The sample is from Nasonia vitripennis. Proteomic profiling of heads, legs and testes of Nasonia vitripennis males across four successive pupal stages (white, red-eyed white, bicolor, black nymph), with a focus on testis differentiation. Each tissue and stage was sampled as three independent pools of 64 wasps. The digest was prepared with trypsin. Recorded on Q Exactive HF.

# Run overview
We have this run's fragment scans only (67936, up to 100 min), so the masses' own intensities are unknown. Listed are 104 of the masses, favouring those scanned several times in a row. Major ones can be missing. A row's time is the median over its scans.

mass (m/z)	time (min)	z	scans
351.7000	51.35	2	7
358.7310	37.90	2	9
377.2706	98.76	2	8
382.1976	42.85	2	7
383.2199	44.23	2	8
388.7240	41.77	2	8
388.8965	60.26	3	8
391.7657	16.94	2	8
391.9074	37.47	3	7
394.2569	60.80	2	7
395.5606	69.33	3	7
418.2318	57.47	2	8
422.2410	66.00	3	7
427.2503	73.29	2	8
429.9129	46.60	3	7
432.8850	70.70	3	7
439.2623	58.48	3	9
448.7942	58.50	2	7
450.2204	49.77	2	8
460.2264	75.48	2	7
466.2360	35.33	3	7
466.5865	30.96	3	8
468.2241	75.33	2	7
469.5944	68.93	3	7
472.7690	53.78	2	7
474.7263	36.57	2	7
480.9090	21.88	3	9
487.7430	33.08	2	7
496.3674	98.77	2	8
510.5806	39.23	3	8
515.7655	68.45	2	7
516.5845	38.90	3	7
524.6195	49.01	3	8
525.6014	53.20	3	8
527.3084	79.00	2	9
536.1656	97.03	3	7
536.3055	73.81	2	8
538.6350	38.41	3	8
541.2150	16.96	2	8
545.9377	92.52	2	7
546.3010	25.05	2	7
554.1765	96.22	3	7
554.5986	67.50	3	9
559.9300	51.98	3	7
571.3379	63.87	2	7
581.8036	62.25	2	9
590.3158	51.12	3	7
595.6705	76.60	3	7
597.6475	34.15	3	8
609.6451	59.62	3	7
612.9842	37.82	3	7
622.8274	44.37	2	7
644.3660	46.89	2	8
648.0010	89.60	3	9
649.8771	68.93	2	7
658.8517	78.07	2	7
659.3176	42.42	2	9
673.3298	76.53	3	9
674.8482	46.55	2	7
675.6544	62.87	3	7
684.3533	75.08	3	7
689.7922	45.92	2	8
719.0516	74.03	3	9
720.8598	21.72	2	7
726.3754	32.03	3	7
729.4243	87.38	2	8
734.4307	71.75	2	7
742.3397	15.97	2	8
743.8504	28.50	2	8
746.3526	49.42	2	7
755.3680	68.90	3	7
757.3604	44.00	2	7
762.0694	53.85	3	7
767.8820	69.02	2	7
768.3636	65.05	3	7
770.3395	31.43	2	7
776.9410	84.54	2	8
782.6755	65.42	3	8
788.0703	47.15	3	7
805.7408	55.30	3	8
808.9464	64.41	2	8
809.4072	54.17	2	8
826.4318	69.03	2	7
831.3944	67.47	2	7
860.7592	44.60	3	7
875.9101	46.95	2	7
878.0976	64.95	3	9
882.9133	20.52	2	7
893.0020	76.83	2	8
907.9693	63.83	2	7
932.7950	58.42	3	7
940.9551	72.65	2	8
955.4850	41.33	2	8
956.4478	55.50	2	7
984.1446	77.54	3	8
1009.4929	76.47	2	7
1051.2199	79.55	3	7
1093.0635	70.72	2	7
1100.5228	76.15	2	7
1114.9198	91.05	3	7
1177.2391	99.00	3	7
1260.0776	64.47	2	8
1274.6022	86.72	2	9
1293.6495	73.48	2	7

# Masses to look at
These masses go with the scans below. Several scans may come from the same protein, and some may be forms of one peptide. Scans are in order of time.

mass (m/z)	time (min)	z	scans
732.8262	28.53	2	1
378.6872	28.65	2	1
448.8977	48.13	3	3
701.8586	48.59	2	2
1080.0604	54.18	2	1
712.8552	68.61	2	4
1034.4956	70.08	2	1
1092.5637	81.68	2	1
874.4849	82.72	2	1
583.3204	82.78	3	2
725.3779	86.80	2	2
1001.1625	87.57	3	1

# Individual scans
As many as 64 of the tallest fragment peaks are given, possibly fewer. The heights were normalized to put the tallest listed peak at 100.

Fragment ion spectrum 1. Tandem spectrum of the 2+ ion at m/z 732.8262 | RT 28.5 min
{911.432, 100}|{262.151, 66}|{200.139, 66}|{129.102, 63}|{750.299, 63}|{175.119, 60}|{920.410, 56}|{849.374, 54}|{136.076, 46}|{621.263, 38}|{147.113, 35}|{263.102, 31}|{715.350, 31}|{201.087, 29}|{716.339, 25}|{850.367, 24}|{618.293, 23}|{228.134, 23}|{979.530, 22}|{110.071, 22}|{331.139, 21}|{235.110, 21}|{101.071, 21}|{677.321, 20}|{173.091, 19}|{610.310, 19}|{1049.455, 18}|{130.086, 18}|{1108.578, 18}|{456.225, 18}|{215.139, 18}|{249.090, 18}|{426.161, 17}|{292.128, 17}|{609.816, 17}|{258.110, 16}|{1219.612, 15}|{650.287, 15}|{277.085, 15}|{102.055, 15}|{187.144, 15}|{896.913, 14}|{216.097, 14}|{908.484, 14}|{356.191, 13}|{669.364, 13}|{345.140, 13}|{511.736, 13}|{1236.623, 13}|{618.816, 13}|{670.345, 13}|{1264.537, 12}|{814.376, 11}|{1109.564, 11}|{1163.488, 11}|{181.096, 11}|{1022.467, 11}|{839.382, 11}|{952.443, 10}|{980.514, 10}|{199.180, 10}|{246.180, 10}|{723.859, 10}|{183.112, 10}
Candidate: DFYQPHSNVDSR
Match confidence: 0.99
Other candidates: none close
From: RNA helicase (A0A7M7QA35)
Assignments: immonium Q at 101.071; immonium H at 110.071; immonium Y at 136.076; y1 at 175.119; a2 at 235.110; y2 at 262.151; b2 at 263.102; b3 at 426.161; y9-NH3++ at 511.736; int PHSNVD at 650.287; y6 at 677.321; y7 at 814.376; y8 at 911.432; y9-NH3 at 1022.467

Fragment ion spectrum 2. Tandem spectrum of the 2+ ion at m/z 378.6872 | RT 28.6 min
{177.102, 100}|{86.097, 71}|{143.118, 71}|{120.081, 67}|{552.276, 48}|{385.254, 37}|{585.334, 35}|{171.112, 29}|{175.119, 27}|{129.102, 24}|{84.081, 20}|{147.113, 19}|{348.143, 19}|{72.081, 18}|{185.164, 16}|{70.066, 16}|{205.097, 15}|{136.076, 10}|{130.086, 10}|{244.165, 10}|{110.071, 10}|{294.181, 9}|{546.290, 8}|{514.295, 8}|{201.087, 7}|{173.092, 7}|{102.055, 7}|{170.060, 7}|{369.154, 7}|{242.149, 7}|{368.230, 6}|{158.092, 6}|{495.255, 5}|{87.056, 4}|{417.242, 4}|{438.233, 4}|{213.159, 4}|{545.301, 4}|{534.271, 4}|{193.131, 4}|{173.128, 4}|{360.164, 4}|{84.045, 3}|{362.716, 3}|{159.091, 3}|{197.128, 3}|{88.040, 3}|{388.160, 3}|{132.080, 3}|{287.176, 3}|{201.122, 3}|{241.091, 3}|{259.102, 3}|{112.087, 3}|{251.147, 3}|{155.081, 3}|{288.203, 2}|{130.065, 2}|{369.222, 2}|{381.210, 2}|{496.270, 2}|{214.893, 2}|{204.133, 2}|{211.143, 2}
Candidate: GFGGGSFK
Match confidence: 0.99
Other candidates: none close
From: RNA helicase (A0A7M7QA35)
Assignments: immonium K-NH3 at 84.081; immonium F at 120.081; y1-H2O at 129.102; y1-NH3 at 130.086; y1 at 147.113; a2 at 177.102; b2 at 205.097; int GGGS at 259.102; y2 at 294.181; y3 at 381.210; y4 at 438.233; y5 at 495.255; y6-H2O at 534.271; y6 at 552.276

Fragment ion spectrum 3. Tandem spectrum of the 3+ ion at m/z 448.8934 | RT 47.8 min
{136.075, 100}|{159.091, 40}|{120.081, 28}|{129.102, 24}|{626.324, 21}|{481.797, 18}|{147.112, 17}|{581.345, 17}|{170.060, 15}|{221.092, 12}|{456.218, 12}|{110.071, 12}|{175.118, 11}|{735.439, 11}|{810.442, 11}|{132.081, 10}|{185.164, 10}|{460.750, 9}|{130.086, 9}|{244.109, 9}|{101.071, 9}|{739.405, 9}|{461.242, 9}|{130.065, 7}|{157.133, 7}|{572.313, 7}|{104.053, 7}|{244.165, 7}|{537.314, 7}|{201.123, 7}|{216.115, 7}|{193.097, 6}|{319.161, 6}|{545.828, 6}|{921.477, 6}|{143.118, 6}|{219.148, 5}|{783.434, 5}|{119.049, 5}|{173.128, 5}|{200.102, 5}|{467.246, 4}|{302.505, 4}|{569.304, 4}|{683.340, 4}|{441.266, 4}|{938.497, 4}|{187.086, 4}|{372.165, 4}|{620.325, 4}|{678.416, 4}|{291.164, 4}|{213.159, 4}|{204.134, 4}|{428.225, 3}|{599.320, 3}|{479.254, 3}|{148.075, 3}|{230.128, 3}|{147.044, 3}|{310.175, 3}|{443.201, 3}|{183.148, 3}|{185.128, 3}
Candidate: YGWQAIGIHGDK
Match confidence: 0.99
Other candidates: none close
From: RNA helicase (A0A7M7QA35)
Assignments: immonium Q at 101.071; immonium H at 110.071; y1-H2O at 129.102; y1-NH3 at 130.086; immonium Y at 136.075; y1 at 147.112; int AI-CO at 157.133; immonium W at 159.091; int AI at 185.128; a2 at 193.097; int QA at 200.102; b2 at 221.092; int GW at 244.109; y3 at 319.161; int GWQ at 372.165; int GWQA at 443.201; y4 at 456.218; y9-H2O++ at 460.750; y9-NH3++ at 461.242; y5 at 569.304; y6 at 626.324; y7 at 739.405; y8 at 810.442; y9-NH3 at 921.477; y9 at 938.497

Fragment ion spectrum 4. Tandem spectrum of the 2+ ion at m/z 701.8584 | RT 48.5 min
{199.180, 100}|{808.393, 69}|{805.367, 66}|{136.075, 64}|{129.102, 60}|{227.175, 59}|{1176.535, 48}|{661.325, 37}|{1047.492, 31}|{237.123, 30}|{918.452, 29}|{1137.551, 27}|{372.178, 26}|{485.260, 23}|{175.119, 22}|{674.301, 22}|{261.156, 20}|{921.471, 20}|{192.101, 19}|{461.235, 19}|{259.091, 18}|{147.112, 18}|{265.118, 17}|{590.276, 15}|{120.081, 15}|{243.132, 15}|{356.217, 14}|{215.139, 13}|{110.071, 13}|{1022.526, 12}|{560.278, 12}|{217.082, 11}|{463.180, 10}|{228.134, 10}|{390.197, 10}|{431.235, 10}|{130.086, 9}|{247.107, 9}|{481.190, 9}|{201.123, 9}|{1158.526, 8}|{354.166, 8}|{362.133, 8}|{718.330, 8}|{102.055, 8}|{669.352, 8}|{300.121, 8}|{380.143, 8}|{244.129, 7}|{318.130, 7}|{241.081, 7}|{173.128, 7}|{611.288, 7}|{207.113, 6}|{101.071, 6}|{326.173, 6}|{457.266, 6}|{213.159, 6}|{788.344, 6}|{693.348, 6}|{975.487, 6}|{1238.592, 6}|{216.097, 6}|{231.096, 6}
Candidate: LLEEISQEAENK
Match confidence: 0.99
Other candidates: none close
From: RNA helicase (A0A7M7QA35)
Assignments: immonium Q at 101.071; immonium E at 102.055; y1-H2O at 129.102; y1-NH3 at 130.086; y1 at 147.112; int IS-CO at 173.128; a2 at 199.180; int IS at 201.123; int LE-CO at 215.139; int SQ at 216.097; b2 at 227.175; int EE-CO at 231.096; int EE-H2O at 241.081; int LE at 243.132; y2-NH3 at 244.129; int EE at 259.091; y2 at 261.156; int LEE-H2O at 354.166; b3 at 356.217; int LEE at 372.178; y3 at 390.197; a4 at 457.266; y4 at 461.235; b4 at 485.260; y5 at 590.276; p-NH3++ at 693.348; y6 at 718.330; y7-NH3 at 788.344; y7 at 805.367; y8 at 918.452; y9 at 1047.492; y10-H2O at 1158.526; y10 at 1176.535; b11-H2O at 1238.592

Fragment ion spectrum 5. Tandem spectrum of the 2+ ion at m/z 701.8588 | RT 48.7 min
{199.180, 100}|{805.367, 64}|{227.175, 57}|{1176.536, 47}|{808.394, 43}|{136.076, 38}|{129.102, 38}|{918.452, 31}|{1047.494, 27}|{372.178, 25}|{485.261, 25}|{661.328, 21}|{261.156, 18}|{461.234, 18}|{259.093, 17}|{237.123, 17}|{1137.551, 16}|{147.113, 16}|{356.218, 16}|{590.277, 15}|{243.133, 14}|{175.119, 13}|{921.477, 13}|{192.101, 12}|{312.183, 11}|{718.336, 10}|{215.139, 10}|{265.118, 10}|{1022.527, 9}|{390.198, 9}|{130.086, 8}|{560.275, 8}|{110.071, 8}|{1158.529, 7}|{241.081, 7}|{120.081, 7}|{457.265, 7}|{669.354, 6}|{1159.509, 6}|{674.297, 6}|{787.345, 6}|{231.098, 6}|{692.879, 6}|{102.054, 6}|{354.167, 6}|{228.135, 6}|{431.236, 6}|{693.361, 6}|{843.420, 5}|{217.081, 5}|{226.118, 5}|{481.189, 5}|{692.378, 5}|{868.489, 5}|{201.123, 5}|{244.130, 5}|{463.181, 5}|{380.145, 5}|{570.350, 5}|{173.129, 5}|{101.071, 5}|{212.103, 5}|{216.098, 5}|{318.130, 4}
The same precursor as scan 4 and at about the same time. The peaks in common include scan 4's y3, y4, y5, y6, y7, y8, y9 and y10.
Candidate: LLEEISQEAENK
Match confidence: 0.99
Other candidates: none close
From: RNA helicase (A0A7M7QA35)
Assignments: immonium Q at 101.071; immonium E at 102.054; y1-H2O at 129.102; y1-NH3 at 130.086; y1 at 147.113; int IS-CO at 173.129; a2 at 199.180; int IS at 201.123; int LE-CO at 215.139; int SQ at 216.098; b2 at 227.175; int EE-CO at 231.098; int EE-H2O at 241.081; int LE at 243.133; y2-NH3 at 244.130; int EE at 259.093; y2 at 261.156; int LEE-H2O at 354.167; b3 at 356.218; int LEE at 372.178; y3 at 390.198; a4 at 457.265; y4 at 461.234; b4 at 485.261; y5 at 590.277; y6 at 718.336; y7 at 805.367; y8 at 918.452; y9 at 1047.494; y10-H2O at 1158.529; y10-NH3 at 1159.509; y10 at 1176.536

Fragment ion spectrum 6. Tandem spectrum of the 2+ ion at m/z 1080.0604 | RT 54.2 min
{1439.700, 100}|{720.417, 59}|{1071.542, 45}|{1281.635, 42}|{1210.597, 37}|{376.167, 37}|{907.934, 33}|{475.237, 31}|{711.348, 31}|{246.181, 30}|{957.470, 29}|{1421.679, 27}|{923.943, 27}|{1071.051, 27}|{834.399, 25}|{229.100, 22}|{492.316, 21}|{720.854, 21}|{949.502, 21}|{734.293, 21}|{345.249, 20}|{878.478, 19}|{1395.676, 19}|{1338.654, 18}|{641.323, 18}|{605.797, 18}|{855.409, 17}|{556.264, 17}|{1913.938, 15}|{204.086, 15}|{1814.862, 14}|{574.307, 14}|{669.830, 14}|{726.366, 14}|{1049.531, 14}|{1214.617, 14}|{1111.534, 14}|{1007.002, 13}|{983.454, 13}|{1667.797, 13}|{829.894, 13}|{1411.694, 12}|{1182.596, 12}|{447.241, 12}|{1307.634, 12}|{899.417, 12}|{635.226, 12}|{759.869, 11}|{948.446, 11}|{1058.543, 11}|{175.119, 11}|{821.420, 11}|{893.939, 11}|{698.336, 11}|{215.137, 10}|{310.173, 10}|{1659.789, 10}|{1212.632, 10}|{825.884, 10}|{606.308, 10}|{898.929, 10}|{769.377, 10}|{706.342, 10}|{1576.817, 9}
Candidate: RGHVFEEQQVAGTPMFVVK
Match confidence: 0.99
Other candidates: none close
From: Tr-type G domain-containing protein (A0A7M7G7I0)
Assignments: int PM at 229.100; y2 at 246.181; y3 at 345.249; int PMF at 376.167; int PMFV at 475.237; y4 at 492.316; b9++ at 556.264; int PMFVV at 574.307; b10++ at 605.797; b11++ at 641.323; b12++ at 669.830; b13-H2O++ at 711.348; y6 at 720.417; b6 at 726.366; b14-H2O++ at 759.869; b15-NH3++ at 825.884; b15++ at 834.399; b7 at 855.409; y8 at 878.478; b16-H2O++ at 898.929; b16-NH3++ at 899.417; b16++ at 907.934; b17++ at 957.470; b18++ at 1007.002; p-H2O++ at 1071.051; p-NH3++ at 1071.542; b9 at 1111.534; a10 at 1182.596; b10 at 1210.597; b11 at 1281.635; b12 at 1338.654; b13-H2O at 1421.679; b13 at 1439.700; b15 at 1667.797; b16 at 1814.862; b17 at 1913.938

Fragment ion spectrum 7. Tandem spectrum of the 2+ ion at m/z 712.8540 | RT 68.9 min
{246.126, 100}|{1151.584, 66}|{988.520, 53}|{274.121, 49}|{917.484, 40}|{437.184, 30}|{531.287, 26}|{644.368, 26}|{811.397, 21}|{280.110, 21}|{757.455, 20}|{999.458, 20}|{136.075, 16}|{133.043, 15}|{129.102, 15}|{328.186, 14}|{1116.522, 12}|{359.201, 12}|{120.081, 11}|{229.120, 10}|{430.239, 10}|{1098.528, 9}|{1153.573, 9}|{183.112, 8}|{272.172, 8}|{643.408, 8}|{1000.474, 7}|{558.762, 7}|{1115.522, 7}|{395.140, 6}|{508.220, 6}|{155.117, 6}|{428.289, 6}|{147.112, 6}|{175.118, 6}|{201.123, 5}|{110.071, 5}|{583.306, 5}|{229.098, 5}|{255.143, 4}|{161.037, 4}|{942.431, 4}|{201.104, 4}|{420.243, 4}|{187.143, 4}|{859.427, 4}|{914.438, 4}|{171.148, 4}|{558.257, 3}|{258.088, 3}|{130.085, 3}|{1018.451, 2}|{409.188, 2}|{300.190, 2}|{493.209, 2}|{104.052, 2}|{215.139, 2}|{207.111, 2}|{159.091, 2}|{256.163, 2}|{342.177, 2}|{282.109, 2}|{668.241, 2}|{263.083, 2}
Candidate: C(cam)LYAC(cam)LLTASPR
Match confidence: 0.99
Other candidates: none close
From: Tr-type G domain-containing protein (A0A7M7G7I0)
Assignments: a1 at 133.043; immonium Y at 136.075; y1 at 175.118; int LT-CO at 187.143; int LT at 215.139; a2 at 246.126; y2-NH3 at 255.143; y2 at 272.172; b2 at 274.121; y3-NH3 at 342.177; y3 at 359.201; a3 at 409.188; y4 at 430.239; b3 at 437.184; b4 at 508.220; y5 at 531.287; y6 at 644.368; y7 at 757.455; y8 at 917.484; y9 at 988.520; y10 at 1151.584
Probable co-eluting peptide: LDVVGMPMYTATK [z=2] - y1 at 147.112; b3 at 328.186; y4 at 420.243; y5 at 583.306; y7 at 811.397; y9 at 999.458; y10 at 1098.528

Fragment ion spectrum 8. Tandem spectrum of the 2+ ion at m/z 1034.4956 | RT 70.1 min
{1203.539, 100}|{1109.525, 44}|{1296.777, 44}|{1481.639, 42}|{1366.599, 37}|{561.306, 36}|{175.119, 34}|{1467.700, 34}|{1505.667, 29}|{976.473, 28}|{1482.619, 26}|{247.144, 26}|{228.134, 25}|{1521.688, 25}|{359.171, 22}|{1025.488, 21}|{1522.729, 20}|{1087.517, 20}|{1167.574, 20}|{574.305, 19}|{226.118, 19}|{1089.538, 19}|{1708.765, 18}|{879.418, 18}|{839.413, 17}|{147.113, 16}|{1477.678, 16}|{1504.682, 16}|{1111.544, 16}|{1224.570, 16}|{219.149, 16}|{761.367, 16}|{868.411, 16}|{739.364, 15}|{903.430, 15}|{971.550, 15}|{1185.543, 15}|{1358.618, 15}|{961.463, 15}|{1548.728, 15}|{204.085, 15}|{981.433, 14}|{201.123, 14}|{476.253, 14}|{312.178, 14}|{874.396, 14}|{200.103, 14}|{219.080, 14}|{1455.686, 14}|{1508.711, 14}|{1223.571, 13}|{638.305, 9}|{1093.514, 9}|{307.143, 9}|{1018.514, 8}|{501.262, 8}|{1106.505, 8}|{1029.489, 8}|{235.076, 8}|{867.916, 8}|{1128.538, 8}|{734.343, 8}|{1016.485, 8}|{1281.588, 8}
Candidate: FVINLDYPSNSEDYVHR
Match confidence: 0.99
Other candidates: none close
From: RNA helicase (A0A7M7QA35)
Assignments: y1 at 175.119; a2 at 219.149; b2 at 247.144; y2 at 312.178; y4 at 574.305; p-H2O++ at 1025.488; y9 at 1106.505; y10-H2O at 1185.543; y10 at 1203.539; y11 at 1366.599; y12 at 1481.639; y14 at 1708.765

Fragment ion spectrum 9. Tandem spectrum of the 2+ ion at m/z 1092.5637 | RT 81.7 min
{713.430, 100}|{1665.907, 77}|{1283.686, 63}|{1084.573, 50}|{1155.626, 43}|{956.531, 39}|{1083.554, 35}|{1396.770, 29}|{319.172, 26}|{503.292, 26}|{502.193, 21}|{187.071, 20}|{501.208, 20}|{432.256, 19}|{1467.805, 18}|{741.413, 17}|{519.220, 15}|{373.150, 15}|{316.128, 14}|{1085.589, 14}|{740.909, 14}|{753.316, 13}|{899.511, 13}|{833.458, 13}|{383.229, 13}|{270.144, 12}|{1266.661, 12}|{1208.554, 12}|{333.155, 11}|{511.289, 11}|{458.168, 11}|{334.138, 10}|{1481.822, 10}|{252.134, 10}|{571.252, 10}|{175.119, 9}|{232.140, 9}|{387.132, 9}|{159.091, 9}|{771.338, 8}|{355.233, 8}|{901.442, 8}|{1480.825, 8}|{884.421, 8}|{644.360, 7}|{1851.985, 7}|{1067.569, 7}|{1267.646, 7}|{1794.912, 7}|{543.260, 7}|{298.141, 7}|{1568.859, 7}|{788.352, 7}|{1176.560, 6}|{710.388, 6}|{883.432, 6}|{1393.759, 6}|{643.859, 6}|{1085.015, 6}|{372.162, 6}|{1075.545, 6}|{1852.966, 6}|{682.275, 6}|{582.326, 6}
Candidate: QGFGEPTAIQAQGWPIALSGR
Match confidence: 0.99
Other candidates: none close
From: RNA helicase (A0A7M7QA35)
Assignments: immonium W at 159.091; y1 at 175.119; int GE at 187.071; y2 at 232.140; int PTA-H2O at 252.134; int PTA at 270.144; b3-NH3 at 316.128; y3 at 319.172; b3 at 333.155; int FGE at 334.138; b4-NH3 at 373.150; int PTAI at 383.229; y4 at 432.256; b5-H2O at 501.208; b5-NH3 at 502.193; y5 at 503.292; int PTAIQ at 511.289; b5 at 519.220; int PTAIQA at 582.326; y7 at 713.430; b8 at 788.352; y16++ at 833.458; b9-H2O at 883.432; b9-NH3 at 884.421; y8 at 899.511; b9 at 901.442; y9 at 956.531; y10-NH3 at 1067.569; p-H2O++ at 1083.554; y11 at 1155.626; y12-NH3 at 1266.661; y12 at 1283.686; y13 at 1396.770; y14 at 1467.805; y15 at 1568.859; y16 at 1665.907; y18 at 1851.985

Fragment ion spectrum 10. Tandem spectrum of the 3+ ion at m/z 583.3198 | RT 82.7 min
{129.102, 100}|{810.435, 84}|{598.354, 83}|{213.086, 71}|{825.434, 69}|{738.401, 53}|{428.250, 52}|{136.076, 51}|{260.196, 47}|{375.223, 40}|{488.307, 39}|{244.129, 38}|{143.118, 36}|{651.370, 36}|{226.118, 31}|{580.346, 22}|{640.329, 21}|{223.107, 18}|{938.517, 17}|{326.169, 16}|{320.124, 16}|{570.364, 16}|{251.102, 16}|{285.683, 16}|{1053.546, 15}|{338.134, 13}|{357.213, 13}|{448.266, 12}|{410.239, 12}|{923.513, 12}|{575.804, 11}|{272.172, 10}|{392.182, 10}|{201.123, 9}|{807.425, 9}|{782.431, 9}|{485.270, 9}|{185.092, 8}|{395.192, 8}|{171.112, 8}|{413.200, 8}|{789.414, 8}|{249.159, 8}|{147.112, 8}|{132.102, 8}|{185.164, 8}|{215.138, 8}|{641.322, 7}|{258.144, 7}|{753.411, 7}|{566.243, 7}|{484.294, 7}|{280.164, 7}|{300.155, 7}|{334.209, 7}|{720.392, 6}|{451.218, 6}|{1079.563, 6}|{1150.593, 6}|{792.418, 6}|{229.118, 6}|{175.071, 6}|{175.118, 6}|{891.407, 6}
Candidate: GLKEGLPDLSSYLDKL
Match confidence: 0.99
Other candidates: none close
From: Tr-type G domain-containing protein (A0A7M7G7I0)
Assignments: y1 at 132.102; immonium Y at 136.076; a2 at 143.118; b2 at 171.112; int SS at 175.071; int PD-CO at 185.092; int LS at 201.123; int PD at 213.086; int SY-CO at 223.107; int DL at 229.118; int DK at 244.129; int SY at 251.102; int KE at 258.144; y2 at 260.196; int EGL at 300.155; int SSY-H2O at 320.124; int LPD at 326.169; int SSY at 338.134; y3-H2O at 357.213; y3 at 375.223; int YLD at 392.182; b4-H2O at 410.239; int PDLS at 413.200; b4 at 428.250; int LSSY at 451.218; b5 at 485.270; y4 at 488.307; a6 at 570.364; y10++ at 575.804; b6-H2O at 580.346; b6 at 598.354; y5 at 651.370; y6-H2O at 720.392; y6 at 738.401; b8-H2O at 792.418; y7-H2O at 807.425; b8 at 810.435; y7 at 825.434; b9 at 923.513; y8 at 938.517; y9 at 1053.546; b11-H2O at 1079.563; y10 at 1150.593

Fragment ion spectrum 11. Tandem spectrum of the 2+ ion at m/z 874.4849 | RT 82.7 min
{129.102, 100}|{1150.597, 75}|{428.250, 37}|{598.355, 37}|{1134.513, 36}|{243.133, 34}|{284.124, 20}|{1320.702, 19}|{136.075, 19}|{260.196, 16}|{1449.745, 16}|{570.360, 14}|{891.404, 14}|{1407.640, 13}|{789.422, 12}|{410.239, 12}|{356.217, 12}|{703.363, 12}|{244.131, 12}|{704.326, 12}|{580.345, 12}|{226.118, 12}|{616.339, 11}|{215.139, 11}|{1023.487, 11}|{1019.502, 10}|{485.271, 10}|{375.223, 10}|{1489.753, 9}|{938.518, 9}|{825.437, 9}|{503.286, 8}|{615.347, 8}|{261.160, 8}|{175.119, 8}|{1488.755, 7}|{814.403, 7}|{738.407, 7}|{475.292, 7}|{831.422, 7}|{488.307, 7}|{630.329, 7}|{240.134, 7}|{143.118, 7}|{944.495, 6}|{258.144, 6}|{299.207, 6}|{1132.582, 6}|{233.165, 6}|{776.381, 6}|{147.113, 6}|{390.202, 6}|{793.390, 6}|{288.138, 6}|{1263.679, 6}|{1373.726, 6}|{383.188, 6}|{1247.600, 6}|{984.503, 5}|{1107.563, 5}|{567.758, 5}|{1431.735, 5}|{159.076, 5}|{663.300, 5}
Same neutral mass as scan 10, in a different charge state and at about the same time. Shared peaks include scan 10's b6, y2, y3, y4, y6, y7, y8 and y10.
Candidate: GLKEGLPDLSSYLDKL
Match confidence: 0.90
Other candidates: none close
From: Tr-type G domain-containing protein (A0A7M7G7I0)
Assignments: immonium Y at 136.075; a2 at 143.118; int KE-H2O at 240.134; int DK at 244.131; int KE at 258.144; y2 at 260.196; b3 at 299.207; y3 at 375.223; b4-H2O at 410.239; b4 at 428.250; b5 at 485.271; y4 at 488.307; a6 at 570.360; b6-H2O at 580.345; b6 at 598.355; int PDLSSY at 663.300; y6 at 738.407; y14++ at 789.422; y7 at 825.437; y8 at 938.518; y10-H2O at 1132.582; y10 at 1150.597; y11 at 1263.679; y12 at 1320.702; b13 at 1373.726; y13-H2O at 1431.735; y13 at 1449.745; b14 at 1488.755; b14 isotope at 1489.753

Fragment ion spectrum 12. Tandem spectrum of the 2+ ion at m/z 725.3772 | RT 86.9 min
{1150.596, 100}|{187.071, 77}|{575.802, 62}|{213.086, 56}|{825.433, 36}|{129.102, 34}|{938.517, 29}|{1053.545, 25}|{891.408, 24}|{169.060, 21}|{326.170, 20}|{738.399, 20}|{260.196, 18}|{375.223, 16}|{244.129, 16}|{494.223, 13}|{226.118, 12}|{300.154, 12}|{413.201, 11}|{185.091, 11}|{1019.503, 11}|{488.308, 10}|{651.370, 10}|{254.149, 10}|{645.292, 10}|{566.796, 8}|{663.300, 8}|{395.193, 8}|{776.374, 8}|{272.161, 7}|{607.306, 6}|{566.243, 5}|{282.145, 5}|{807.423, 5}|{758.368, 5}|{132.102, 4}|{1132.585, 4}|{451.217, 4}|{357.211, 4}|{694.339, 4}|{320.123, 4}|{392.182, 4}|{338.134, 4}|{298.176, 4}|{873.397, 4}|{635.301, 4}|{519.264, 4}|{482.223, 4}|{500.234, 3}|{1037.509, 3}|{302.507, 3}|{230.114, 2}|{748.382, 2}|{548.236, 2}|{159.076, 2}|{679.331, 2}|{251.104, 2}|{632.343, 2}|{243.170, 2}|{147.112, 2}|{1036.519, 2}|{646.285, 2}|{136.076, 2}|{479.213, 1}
Compared with scan 10, the neutral mass is about 298.20 Da lighter. Recurring here: that scan's y4, y5, y6, y7, y8, y9, y10 and y10++. Moved by the same mass: that scan's b5 to 187.071 (b2 here), b6 to 300.154 (b3 here).
Candidate: EGLPDLSSYLDKL
Match confidence: 0.99
Other candidates: none close
From: Tr-type G domain-containing protein (A0A7M7G7I0)
Assignments: y1 at 132.102; immonium Y at 136.076; a2 at 159.076; b2-H2O at 169.060; int PD-CO at 185.091; b2 at 187.071; int PD at 213.086; y2-NH3 at 243.170; int DK at 244.129; int SY at 251.104; y2 at 260.196; a3 at 272.161; b3-H2O at 282.145; b3 at 300.154; int SSY-H2O at 320.123; int LPD at 326.170; int SSY at 338.134; y3-H2O at 357.211; y3 at 375.223; int YLD at 392.182; int PDLS at 413.201; int LSSY at 451.217; int SYLD at 479.213; y4 at 488.308; b5-H2O at 494.223; int PDLSS at 500.234; y10-H2O++ at 566.796; y10++ at 575.802; b6-H2O at 607.306; y11++ at 632.343; y5 at 651.370; int PDLSSY at 663.300; b7-H2O at 694.339; y6 at 738.399; y7-H2O at 807.423; y7 at 825.433; y8 at 938.517; y9-NH3 at 1036.519; y9 at 1053.545; y10-H2O at 1132.585; y10 at 1150.596

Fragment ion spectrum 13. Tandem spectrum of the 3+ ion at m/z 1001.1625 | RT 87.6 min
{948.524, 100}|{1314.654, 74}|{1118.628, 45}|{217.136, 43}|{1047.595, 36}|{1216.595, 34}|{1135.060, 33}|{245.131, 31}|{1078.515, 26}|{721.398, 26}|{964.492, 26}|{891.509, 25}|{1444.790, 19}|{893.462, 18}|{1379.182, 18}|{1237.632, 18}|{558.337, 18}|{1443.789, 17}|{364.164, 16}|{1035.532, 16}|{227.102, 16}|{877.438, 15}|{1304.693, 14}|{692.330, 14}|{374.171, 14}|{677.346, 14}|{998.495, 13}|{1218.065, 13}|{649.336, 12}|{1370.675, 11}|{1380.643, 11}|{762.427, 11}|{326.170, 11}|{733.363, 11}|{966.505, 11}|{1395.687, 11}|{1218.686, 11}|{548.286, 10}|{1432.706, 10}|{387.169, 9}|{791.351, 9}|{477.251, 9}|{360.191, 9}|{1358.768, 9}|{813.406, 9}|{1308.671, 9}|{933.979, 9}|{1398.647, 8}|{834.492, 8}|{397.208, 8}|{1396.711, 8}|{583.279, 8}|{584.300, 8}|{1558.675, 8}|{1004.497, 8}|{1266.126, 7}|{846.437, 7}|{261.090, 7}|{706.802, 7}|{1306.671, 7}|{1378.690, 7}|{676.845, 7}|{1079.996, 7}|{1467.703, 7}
Candidate: unknown

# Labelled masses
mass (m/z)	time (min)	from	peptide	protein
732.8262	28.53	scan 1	DFYQPHSNVDSR	RNA helicase (A0A7M7QA35)
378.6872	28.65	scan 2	GFGGGSFK	RNA helicase (A0A7M7QA35)
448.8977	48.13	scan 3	YGWQAIGIHGDK	RNA helicase (A0A7M7QA35)
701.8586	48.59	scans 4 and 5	LLEEISQEAENK	RNA helicase (A0A7M7QA35)
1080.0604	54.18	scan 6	RGHVFEEQQVAGTPMFVVK	Tr-type G domain-containing protein (A0A7M7G7I0)
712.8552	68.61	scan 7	C(cam)LYAC(cam)LLTASPR	Tr-type G domain-containing protein (A0A7M7G7I0)
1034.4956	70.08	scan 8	FVINLDYPSNSEDYVHR	RNA helicase (A0A7M7QA35)
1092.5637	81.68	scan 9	QGFGEPTAIQAQGWPIALSGR	RNA helicase (A0A7M7QA35)
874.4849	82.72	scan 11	GLKEGLPDLSSYLDKL	Tr-type G domain-containing protein (A0A7M7G7I0)
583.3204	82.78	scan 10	GLKEGLPDLSSYLDKL	Tr-type G domain-containing protein (A0A7M7G7I0)
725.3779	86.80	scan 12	EGLPDLSSYLDKL	Tr-type G domain-containing protein (A0A7M7G7I0)
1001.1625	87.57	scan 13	no label	-

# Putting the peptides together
- Scans 1, 2, 3, 4, 5, 8 and 9: 6 peptides of RNA helicase (A0A7M7QA35). These scans cover residues 57-64, 88-99, 143-163, 363-374, 395-406 and 443-459 of its 634 residues.
- Scans 6, 7, 10, 11 and 12: 4 peptides of Tr-type G domain-containing protein (A0A7M7G7I0). These scans cover residues 714-725, 753-771 and 829-844 of its 844 residues.